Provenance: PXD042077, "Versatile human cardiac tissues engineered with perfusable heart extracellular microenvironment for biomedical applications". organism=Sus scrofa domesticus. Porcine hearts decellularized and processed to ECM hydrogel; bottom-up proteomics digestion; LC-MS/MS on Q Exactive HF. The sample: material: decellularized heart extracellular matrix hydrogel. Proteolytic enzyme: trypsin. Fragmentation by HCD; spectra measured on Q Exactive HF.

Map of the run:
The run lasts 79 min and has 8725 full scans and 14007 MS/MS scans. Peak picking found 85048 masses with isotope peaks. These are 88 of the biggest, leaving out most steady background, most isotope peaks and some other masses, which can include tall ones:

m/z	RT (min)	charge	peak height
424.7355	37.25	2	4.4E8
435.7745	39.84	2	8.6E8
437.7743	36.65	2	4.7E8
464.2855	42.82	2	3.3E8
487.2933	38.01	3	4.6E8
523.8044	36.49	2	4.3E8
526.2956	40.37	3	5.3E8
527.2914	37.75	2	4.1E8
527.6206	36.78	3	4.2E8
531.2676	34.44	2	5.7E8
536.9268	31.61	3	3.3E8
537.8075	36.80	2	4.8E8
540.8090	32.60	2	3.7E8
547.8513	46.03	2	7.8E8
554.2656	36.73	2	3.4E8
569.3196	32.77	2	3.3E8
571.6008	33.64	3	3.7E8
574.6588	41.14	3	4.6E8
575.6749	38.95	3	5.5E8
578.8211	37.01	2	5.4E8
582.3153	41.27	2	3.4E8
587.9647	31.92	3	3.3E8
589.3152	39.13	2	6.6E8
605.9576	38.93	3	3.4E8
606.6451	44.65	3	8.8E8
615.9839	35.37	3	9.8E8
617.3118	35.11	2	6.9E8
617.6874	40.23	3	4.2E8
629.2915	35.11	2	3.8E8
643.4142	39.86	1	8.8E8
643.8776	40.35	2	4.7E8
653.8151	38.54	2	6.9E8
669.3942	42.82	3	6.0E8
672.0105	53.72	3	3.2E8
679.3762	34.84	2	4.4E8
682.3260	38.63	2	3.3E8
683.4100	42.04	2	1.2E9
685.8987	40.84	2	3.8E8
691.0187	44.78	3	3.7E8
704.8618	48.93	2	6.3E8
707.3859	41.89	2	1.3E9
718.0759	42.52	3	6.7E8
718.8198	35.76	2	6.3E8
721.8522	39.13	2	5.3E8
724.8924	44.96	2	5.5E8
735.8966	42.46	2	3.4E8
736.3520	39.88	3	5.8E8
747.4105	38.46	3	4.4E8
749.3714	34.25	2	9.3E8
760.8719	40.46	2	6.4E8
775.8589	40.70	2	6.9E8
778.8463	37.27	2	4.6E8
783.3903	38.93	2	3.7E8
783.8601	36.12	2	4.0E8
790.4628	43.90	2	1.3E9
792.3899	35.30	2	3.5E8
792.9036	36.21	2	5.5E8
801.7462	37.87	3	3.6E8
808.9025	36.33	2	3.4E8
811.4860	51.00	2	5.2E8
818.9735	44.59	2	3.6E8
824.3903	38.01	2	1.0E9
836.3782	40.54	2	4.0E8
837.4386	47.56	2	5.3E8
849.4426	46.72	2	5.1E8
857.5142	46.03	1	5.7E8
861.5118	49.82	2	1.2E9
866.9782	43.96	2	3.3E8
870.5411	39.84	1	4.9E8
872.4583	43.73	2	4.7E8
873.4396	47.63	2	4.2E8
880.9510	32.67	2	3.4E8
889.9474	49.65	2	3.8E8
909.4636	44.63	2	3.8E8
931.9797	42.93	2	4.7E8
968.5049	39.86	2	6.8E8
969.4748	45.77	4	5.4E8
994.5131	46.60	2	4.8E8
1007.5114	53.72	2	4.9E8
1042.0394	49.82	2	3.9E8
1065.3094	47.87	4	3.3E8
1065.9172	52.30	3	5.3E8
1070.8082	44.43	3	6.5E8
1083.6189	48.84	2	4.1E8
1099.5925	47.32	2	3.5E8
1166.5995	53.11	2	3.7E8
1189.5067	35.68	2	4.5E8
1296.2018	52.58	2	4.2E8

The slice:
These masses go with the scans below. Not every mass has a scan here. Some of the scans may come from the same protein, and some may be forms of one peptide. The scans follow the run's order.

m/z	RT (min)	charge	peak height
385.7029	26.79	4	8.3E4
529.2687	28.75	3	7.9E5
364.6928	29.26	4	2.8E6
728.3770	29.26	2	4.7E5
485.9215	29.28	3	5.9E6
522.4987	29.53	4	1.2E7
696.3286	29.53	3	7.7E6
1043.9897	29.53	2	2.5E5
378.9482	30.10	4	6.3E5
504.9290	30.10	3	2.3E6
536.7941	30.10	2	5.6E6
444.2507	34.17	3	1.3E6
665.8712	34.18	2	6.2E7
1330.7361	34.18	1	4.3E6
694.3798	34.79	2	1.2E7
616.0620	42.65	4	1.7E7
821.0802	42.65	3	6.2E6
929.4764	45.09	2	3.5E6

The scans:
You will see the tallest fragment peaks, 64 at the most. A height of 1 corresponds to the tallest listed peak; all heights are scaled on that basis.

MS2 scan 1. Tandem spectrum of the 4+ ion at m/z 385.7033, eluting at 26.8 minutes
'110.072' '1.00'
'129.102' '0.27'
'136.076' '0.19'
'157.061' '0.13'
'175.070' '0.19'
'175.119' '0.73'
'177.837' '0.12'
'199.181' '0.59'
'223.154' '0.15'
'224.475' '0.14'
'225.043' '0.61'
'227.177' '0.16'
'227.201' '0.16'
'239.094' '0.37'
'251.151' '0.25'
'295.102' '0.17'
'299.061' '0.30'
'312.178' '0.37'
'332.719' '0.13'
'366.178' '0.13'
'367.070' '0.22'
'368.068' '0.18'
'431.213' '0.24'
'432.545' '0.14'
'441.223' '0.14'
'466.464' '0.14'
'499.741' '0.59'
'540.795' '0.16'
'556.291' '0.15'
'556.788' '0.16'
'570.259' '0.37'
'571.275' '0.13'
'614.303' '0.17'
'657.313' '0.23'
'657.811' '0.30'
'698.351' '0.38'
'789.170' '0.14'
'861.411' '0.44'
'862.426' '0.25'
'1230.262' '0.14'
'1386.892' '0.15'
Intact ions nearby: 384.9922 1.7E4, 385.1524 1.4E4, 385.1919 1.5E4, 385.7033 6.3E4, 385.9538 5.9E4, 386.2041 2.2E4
Peak annotations:
110.072	immonium H
136.076	immonium Y
175.119	y1
199.181	a2
223.154	internal-IH-CO
227.177	b2
251.151	internal-IH
312.178	y2
366.178	internal-DIH
431.213	y6++
441.223	y3
499.741	y7++
556.291	y8++
556.788	y8++ iso1
570.259	y4
657.313	y10++
657.811	y10++ iso1
698.351	y5
861.411	y6
Best candidate: LISDIHYKEEHR, probability 99%

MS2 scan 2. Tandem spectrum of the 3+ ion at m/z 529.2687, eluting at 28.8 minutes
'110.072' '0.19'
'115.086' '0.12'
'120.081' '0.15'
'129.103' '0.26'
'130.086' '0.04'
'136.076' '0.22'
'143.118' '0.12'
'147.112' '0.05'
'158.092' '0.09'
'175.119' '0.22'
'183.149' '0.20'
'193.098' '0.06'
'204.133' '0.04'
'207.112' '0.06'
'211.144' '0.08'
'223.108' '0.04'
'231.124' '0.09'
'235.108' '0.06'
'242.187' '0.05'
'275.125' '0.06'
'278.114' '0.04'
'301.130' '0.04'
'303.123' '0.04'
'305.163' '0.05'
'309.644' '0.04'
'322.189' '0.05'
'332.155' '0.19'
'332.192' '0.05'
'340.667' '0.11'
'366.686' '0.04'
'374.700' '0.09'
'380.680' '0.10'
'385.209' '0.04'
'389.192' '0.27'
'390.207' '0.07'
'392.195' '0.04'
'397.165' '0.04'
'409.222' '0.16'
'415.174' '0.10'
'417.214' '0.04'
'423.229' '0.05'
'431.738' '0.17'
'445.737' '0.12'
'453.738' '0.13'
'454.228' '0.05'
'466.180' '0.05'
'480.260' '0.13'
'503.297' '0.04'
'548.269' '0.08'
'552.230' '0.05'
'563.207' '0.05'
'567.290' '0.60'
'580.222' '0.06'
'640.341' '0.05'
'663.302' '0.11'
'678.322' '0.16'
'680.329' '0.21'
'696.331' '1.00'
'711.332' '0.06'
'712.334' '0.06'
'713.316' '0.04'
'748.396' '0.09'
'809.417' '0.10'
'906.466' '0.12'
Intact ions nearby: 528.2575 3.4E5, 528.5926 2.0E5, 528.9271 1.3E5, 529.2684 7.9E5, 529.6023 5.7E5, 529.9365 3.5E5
Peak annotations:
110.072	immonium H
120.081	immonium F
136.076	immonium Y
158.092	y1-NH3
175.119	y1
183.149	internal-PL-CO
207.112	internal-SF-CO
211.144	internal-PL
235.108	internal-SF
275.125	internal-HH
278.114	internal-YN
301.130	internal-HY
305.163	y2-NH3
322.189	y2
332.155	b5-NH3++
340.667	b5++
380.680	b6-NH3++
385.209	b3-H2O
389.192	b6++
392.195	y3-NH3
409.222	y3
415.174	internal-HYN
445.737	b7++
453.738	y8++
454.228	internal-NPLE
480.260	y4
548.269	b4-H2O
552.230	internal-HHYN
567.290	y5
663.302	b5-NH3
678.322	y6-H2O
680.329	b5
696.331	y6
809.417	y7
906.466	y8
Best candidate: KHHYNPLESASFR, probability 99%

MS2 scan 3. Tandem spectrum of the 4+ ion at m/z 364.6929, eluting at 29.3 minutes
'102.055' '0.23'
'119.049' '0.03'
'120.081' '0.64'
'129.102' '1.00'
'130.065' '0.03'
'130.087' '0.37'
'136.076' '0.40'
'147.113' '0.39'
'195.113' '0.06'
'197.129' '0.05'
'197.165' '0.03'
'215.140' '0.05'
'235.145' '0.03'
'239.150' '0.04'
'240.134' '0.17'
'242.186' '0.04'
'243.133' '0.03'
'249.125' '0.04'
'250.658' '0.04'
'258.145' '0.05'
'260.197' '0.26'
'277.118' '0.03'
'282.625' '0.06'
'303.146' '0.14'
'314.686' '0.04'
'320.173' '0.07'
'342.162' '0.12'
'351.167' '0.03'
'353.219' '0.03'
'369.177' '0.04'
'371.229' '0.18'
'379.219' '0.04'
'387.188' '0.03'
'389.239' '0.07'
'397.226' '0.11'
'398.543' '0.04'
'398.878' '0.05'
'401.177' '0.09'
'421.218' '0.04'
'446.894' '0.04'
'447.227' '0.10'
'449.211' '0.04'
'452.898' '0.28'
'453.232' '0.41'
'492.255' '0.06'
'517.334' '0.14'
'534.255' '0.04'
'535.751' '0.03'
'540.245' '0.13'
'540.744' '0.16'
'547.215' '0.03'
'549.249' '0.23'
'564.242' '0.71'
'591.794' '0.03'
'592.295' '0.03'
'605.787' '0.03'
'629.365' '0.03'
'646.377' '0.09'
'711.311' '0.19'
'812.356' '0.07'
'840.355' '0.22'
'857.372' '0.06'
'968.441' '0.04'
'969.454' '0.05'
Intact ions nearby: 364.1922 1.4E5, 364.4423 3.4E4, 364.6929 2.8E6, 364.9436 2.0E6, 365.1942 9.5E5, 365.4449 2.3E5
Peak annotations:
102.055	immonium E
120.081	immonium F
129.102	y1-H2O
130.087	y1-NH3
136.076	immonium Y
147.113	y1
235.145	a2
242.186	y2-H2O
250.658	y4-NH3++
260.197	y2
314.686	y5-H2O++
369.177	internal-EKE-H2O
371.229	y3-H2O
387.188	internal-EKE
389.239	y3
397.226	y6++
398.543	y9+++
398.878	y9+++ iso1
401.177	internal-RED
449.211	internal-YRE
452.898	y10+++
453.232	y10+++ iso1
517.334	y4
534.255	internal-FEKE
564.242	internal-YRED
646.377	y5
Best candidate: VYREDFEKEIK, probability 99%

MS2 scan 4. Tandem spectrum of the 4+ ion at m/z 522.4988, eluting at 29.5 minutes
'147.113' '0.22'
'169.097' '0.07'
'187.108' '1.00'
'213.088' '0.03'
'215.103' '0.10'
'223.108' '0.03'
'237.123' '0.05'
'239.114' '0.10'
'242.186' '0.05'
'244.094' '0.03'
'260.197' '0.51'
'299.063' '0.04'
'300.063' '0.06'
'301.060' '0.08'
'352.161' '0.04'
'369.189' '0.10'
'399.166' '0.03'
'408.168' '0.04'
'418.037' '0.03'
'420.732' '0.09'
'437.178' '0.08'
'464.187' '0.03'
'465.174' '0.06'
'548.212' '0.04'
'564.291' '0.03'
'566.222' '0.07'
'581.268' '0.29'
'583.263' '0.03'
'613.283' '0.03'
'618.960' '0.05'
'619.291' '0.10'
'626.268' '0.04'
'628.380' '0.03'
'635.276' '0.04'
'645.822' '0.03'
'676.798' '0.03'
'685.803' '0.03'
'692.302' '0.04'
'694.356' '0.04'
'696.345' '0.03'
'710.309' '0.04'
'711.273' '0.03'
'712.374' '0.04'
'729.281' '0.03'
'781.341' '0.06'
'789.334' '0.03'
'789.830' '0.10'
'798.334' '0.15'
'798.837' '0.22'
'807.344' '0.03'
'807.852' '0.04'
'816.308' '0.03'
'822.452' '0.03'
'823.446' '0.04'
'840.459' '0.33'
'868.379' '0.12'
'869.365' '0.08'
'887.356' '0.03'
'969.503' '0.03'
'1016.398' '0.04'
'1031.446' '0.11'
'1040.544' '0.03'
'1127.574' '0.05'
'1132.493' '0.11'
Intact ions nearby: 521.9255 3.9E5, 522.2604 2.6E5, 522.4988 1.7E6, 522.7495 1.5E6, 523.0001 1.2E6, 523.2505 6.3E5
Peak annotations:
147.113	y1
187.108	a2
213.088	internal-PD
215.103	b2
239.114	internal-TH
242.186	y2-H2O
244.094	internal-QD
260.197	y2
369.189	internal-PDR
420.732	y7++
564.291	y10++
581.268	internal-PDRPD
628.380	y5
645.822	y11++
694.356	internal-PDRPDI
696.345	y12++
822.452	y7-H2O
840.459	y7
969.503	y8
1040.544	y9
1127.574	y10
Best candidate: DVQDTHTYSAEPDRPDIK, probability 99%

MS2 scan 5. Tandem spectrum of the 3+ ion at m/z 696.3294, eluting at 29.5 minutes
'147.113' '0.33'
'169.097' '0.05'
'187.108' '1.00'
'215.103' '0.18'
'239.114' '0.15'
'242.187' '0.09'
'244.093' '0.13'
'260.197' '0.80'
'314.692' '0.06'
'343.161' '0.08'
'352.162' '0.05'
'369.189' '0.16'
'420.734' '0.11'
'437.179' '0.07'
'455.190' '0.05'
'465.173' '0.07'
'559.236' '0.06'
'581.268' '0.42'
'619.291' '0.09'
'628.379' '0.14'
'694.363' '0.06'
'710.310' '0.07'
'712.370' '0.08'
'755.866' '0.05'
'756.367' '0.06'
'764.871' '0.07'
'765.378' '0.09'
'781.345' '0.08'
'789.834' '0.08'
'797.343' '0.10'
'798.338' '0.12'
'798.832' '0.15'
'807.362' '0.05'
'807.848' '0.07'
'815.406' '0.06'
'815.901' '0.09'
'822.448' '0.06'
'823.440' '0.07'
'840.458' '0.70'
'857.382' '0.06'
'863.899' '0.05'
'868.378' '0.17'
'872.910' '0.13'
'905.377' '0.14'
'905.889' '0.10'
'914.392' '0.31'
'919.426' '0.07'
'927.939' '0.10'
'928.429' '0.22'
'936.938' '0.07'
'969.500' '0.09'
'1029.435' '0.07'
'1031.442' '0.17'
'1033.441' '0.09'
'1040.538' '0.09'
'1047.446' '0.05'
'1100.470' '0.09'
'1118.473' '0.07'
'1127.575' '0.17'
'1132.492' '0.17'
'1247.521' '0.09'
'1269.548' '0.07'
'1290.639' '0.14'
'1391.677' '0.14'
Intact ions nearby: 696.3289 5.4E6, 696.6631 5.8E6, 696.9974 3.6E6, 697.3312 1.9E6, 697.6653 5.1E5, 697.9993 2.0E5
The same neutral mass as scan 4, in a different charge state and at about the same time. Shared peaks include scan 4's y1, y2, y5, y7, y7++, y8, y9 and y10.
Peak annotations:
147.113	y1
187.108	a2
215.103	b2
239.114	internal-TH
242.187	y2-H2O
244.093	internal-QD
260.197	y2
314.692	y5++
343.161	b3
369.189	internal-PDR
420.734	y7++
455.190	internal-DTHT
559.236	b5
581.268	internal-PDRPD
628.379	y5
755.866	y13-H2O++
756.367	y13-NH3++
764.871	y13++
765.378	y13++ iso1
797.343	b7
815.406	y14++
815.901	y14++ iso1
822.448	y7-H2O
840.458	y7
863.899	y15-H2O++
872.910	y15++
914.392	b16++
927.939	y16-H2O++
928.429	y16-NH3++
936.938	y16++
969.500	y8
1029.435	b9-H2O
1040.538	y9
1047.446	b9
1100.470	b10-H2O
1118.473	b10
1127.575	y10
1247.521	b11
1290.639	y11
1391.677	y12
Best candidate: DVQDTHTYSAEPDRPDIK, probability 99%

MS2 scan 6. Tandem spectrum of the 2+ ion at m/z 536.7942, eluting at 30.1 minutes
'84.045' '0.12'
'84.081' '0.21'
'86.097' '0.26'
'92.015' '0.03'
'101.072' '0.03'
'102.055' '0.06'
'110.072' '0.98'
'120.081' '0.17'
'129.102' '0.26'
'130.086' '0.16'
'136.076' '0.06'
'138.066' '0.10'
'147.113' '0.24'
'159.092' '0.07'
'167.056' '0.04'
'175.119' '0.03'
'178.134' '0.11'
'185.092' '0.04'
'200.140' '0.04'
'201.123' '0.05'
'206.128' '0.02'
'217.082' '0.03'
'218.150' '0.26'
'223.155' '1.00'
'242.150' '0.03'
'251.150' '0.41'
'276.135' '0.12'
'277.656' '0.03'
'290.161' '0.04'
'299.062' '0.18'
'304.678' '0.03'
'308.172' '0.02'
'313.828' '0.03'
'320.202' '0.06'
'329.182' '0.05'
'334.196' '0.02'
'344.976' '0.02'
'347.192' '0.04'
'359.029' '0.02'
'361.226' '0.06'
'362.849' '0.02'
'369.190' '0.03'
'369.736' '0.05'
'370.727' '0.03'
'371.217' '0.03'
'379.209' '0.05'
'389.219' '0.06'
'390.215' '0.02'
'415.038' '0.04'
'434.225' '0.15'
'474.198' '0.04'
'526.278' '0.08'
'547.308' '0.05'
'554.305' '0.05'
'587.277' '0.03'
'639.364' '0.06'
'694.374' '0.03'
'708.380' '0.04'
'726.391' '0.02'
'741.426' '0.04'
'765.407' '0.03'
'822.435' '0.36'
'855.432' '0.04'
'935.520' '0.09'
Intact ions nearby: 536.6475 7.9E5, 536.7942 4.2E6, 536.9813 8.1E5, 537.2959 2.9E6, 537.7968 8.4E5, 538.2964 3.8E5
Peak annotations:
84.045	immonium E-H2O
84.081	immonium K-NH3
86.097	immonium L/I
102.055	immonium E
110.072	immonium H
120.081	immonium F
129.102	y1-H2O
130.086	y1-NH3
147.113	y1
200.140	y2-H2O
201.123	y2-NH3
217.082	internal-SE
218.150	y2
223.155	a2
242.150	internal-IGA
251.150	b2
276.135	internal-GAF
290.161	b3-H2O
308.172	b3
329.182	y3-H2O
347.192	y3
379.209	b4
389.219	internal-IGAF
434.225	y4
526.278	b5
547.308	y5
639.364	b6
694.374	y6
708.380	b7-H2O
726.391	b7
765.407	y7
822.435	y8
855.432	b8
935.520	y9
Best candidate: HIGAFISEAK, probability 99%

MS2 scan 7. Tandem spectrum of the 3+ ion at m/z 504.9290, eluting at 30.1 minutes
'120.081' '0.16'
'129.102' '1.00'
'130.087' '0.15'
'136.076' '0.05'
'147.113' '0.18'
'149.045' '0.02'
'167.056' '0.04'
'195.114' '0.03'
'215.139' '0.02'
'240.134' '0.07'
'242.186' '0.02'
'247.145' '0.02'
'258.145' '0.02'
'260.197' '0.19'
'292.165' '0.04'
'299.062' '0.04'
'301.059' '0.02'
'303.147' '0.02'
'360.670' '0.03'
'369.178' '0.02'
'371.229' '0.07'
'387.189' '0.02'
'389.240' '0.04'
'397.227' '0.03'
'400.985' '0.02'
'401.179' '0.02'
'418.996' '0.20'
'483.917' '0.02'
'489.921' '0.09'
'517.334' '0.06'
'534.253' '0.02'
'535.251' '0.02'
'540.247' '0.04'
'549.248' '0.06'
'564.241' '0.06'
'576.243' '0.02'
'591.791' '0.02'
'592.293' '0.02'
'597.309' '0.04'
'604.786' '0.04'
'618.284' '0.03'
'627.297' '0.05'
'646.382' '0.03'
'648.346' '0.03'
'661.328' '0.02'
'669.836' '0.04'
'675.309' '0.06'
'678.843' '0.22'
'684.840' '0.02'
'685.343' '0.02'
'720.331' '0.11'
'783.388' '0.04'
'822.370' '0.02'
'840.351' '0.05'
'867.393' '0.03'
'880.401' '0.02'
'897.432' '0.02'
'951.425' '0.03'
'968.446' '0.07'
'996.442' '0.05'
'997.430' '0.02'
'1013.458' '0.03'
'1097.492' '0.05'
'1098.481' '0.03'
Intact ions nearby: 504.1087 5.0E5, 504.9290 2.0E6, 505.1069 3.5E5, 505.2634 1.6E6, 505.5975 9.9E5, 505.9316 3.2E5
Relative to scan 3, this peptide measures about 57.02 Da heavier. The peaks in common include that scan's y1, y2, y3, y4, y5 and y6++.
Peak annotations:
120.081	immonium F
129.102	a1
130.087	y1-NH3
136.076	immonium Y
147.113	y1
240.134	internal-EK-H2O
242.186	y2-H2O
258.145	internal-EK
260.197	y2
292.165	a2
360.670	b5++
369.178	internal-EKE-H2O
371.229	y3-H2O
387.189	internal-EKE
389.240	y3
397.227	y6++
401.179	internal-RED
517.334	y4
534.253	internal-FEKE
564.241	internal-YRED
597.309	y9++
618.284	b9-H2O++
627.297	b9++
646.382	y5
669.836	y10-H2O++
678.843	y10++
720.331	b5
867.393	b6
968.446	a7
996.442	b7
Best candidate: (cam)-VYREDFEKEIK, probability 85%

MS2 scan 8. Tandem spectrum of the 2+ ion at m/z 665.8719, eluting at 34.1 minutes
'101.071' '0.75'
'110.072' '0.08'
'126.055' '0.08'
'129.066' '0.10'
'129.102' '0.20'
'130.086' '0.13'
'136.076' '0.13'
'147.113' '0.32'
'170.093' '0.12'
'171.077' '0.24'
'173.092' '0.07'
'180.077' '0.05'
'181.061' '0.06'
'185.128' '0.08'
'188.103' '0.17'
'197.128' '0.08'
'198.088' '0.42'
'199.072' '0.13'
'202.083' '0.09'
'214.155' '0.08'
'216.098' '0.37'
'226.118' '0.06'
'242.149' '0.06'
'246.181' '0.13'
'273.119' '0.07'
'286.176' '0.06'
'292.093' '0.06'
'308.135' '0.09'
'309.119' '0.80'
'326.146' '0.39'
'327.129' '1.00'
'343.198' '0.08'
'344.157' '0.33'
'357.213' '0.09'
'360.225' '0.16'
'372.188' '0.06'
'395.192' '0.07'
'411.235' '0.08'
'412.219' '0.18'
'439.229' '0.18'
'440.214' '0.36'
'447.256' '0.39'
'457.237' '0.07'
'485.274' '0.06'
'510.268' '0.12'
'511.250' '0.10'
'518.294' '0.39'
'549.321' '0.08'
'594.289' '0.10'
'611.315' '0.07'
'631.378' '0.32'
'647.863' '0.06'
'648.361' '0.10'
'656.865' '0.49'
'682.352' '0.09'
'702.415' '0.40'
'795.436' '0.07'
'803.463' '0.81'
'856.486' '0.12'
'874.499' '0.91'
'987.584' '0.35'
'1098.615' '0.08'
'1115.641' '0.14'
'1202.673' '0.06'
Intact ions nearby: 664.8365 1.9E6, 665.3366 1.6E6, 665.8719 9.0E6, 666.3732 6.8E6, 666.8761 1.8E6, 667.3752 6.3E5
Peak annotations:
101.071	a1
129.102	y1-H2O
130.086	y1-NH3
147.113	y1
173.092	internal-AT
185.128	internal-LA
188.103	a2
198.088	b2-H2O
199.072	b2-NH3
202.083	internal-SN
214.155	internal-QL-CO
216.098	b2
242.149	internal-QL
246.181	y2
273.119	internal-ASN
286.176	internal-LAT
326.146	b3-H2O
327.129	b3-NH3
343.198	y3-NH3
344.157	b3
357.213	internal-LATA
360.225	y3
372.188	internal-ASNV
439.229	b4-H2O
440.214	b4-NH3
447.256	y4
457.237	b4
510.268	b5-H2O
511.250	b5-NH3
518.294	y5
549.321	y11-H2O++
611.315	b6-H2O
631.378	y6
656.865	p-H2O++
682.352	b7-H2O
702.415	y7
795.436	b8-H2O
803.463	y8
856.486	y9-H2O
874.499	y9
987.584	y10
1098.615	y11-NH3
1115.641	y11
1202.673	y12
Best candidate: QSQLATALASNVK, probability 99%

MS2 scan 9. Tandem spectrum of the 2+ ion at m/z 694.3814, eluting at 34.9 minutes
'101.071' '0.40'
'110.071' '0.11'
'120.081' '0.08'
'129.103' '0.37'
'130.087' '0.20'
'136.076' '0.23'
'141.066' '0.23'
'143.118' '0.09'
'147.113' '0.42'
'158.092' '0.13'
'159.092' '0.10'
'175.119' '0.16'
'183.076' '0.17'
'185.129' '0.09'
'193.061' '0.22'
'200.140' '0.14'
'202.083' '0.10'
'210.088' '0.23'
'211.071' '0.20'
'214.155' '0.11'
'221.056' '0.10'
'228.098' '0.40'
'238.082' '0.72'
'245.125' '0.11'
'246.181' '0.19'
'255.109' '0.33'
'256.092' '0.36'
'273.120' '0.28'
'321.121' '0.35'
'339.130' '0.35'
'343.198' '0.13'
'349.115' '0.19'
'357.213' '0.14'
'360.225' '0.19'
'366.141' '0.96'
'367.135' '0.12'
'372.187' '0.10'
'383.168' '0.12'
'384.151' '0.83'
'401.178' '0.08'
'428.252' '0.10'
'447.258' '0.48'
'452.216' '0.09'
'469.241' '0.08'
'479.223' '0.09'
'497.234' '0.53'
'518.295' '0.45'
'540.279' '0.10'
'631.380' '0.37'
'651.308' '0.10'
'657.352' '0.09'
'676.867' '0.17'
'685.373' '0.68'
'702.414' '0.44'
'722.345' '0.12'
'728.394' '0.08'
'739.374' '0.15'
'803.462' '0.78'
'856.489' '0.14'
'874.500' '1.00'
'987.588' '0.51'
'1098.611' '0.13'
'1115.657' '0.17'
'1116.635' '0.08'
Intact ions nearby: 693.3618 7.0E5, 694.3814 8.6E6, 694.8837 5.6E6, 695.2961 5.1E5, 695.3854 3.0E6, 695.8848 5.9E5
Peak annotations:
101.071	immonium Q
129.103	y1-H2O
130.087	y1-NH3
147.113	y1
158.092	a1
185.129	internal-LA
202.083	internal-SN
245.125	a2
246.181	y2
255.109	b2-H2O
256.092	b2-NH3
273.120	b2
343.198	y3-NH3
357.213	internal-LATA
360.225	y3
372.187	internal-ASNV
383.168	b3-H2O
384.151	b3-NH3
401.178	b3
447.258	y4
497.234	b4-NH3
518.295	y5
631.380	y6
685.373	p-H2O++
702.414	y7
739.374	b7-H2O
803.462	y8
856.489	y9-H2O
874.500	y9
987.588	y10
1098.611	y11-NH3
Best candidate: (cam)-QSQLATALASNVK, probability 40%

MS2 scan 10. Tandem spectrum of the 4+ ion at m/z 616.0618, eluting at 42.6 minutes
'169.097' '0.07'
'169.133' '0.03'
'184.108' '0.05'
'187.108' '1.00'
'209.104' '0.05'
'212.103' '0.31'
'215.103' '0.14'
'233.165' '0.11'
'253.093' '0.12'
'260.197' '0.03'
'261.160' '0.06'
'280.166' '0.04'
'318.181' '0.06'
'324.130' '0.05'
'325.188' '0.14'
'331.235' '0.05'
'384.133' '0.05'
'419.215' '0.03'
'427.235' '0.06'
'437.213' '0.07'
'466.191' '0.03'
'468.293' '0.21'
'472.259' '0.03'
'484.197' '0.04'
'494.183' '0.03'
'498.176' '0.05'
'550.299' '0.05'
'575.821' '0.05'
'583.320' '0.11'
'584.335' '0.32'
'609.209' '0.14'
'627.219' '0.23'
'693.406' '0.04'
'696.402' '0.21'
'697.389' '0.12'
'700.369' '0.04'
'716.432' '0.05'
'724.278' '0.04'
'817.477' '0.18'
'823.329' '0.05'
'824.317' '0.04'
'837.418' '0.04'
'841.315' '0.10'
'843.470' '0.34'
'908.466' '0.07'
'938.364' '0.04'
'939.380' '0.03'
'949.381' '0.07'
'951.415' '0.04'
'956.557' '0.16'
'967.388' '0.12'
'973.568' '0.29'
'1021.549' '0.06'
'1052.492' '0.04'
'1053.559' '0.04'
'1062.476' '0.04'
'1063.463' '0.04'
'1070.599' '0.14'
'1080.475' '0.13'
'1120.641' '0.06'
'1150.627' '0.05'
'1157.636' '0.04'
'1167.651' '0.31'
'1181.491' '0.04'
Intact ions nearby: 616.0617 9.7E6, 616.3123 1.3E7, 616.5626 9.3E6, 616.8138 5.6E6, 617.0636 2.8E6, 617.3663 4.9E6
Peak annotations:
184.108	internal-PN-CO
187.108	a2
209.104	internal-HA
212.103	internal-PN
215.103	b2
233.165	internal-LF-CO
253.093	internal-HD
260.197	y2
261.160	internal-LF
324.130	internal-DHA
325.188	internal-LPN
331.235	y3
384.133	internal-MHD
437.213	internal-LDHA
468.293	y4
472.259	internal-PNLF
498.176	internal-NMHD
575.821	y10-NH3++
583.320	y5
584.335	y10++
696.402	y6
700.369	internal-PNLFLD
841.315	b7
843.470	y7
938.364	b8
956.557	y8
1070.599	y9
1150.627	y10-NH3
1167.651	y10
1181.491	b11
Best candidate: DVENMHDPVSGLPNLFLDHALK, probability 99%

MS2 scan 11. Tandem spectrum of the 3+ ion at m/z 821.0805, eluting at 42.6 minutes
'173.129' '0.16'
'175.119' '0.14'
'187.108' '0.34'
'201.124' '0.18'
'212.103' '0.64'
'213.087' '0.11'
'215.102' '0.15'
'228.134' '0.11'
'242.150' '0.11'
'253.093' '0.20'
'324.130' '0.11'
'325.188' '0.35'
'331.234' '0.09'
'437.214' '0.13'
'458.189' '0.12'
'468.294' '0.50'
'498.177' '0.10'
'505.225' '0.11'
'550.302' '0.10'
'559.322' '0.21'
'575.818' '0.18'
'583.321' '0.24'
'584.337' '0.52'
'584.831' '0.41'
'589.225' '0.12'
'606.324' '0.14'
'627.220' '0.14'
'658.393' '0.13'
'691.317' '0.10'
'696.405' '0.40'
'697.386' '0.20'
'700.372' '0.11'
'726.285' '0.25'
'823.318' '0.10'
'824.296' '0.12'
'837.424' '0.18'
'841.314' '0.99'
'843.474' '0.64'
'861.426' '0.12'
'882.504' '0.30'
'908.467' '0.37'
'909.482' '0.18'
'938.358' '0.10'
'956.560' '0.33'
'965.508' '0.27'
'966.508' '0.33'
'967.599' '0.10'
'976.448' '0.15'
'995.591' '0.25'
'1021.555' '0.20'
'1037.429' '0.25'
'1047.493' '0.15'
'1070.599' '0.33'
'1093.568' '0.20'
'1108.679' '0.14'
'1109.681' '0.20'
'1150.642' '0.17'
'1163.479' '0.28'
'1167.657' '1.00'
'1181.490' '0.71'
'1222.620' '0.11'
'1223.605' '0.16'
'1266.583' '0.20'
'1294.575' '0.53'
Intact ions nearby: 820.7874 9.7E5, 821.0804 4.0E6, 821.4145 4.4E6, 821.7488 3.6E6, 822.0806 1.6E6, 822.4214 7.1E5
Same neutral mass as scan 10, at another charge and at about the same time. Shared peaks include that scan's y4, y5, y6, y7, y8, y9, y10 and y10++.
Peak annotations:
187.108	a2
212.103	internal-PN
213.087	internal-DP
215.102	b2
228.134	internal-NL
253.093	internal-HD
324.130	internal-DHA
325.188	internal-LPN
331.234	y3
437.214	internal-LDHA
458.189	b4
468.294	y4
498.177	internal-NMHD
575.818	y10-NH3++
583.321	y5
584.337	y10++
589.225	b5
696.405	y6
700.372	internal-PNLFLD
726.285	b6
824.296	b7-NH3
841.314	b7
843.474	y7
938.358	b8
956.560	y8
1037.429	b9
1070.599	y9
1163.479	b11-H2O
1167.657	y10
1181.490	b11
1266.583	a12
1294.575	b12
Best candidate: DVENMHDPVSGLPNLFLDHALK, probability 99%

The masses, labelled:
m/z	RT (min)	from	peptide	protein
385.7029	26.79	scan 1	LISDIHYKEEHR	Nebulette isoform 1 (A0A480EV78)
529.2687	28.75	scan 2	KHHYNPLESASFR	Nebulette isoform 1 (A0A480EV78)
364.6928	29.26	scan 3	VYREDFEKEIK	Nebulette isoform 1 (A0A480EV78)
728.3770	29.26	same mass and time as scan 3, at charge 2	VYREDFEKEIK	Nebulette isoform 1 (A0A480EV78)
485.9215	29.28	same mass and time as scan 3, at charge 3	VYREDFEKEIK	Nebulette isoform 1 (A0A480EV78)
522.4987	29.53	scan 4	DVQDTHTYSAEPDRPDIK	Nebulette isoform 1 (A0A480EV78)
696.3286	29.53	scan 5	DVQDTHTYSAEPDRPDIK	Nebulette isoform 1 (A0A480EV78)
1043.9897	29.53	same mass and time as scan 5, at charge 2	DVQDTHTYSAEPDRPDIK	Nebulette isoform 1 (A0A480EV78)
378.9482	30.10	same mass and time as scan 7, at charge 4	(cam)-VYREDFEKEIK	Nebulette isoform 1 (A0A480EV78)
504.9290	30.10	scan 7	(cam)-VYREDFEKEIK	Nebulette isoform 1 (A0A480EV78)
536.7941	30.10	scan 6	HIGAFISEAK	Nebulette isoform 1 (A0A480EV78)
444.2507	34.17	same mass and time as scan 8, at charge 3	QSQLATALASNVK	Nebulette isoform 1 (A0A480EV78)
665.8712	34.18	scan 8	QSQLATALASNVK	Nebulette isoform 1 (A0A480EV78)
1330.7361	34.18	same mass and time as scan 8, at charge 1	QSQLATALASNVK	Nebulette isoform 1 (A0A480EV78)
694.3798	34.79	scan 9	(cam)-QSQLATALASNVK (only a guess)	Nebulette isoform 1 (A0A480EV78), if the peptide is right
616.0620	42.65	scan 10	DVENMHDPVSGLPNLFLDHALK	Nebulette isoform 1 (A0A480EV78)
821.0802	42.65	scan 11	DVENMHDPVSGLPNLFLDHALK	Nebulette isoform 1 (A0A480EV78)
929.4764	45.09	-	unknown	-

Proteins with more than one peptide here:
- Scans 1, 2, 3, 4, 5, 6, 7, 8, 10 and 11: 7 peptides of Nebulette isoform 1 (A0A480EV78). These scans cover residues 48-59, 79-88, 166-183, 243-268, 272-293 and 373-383 of its 1013 residues. Scan 9 may belong here too.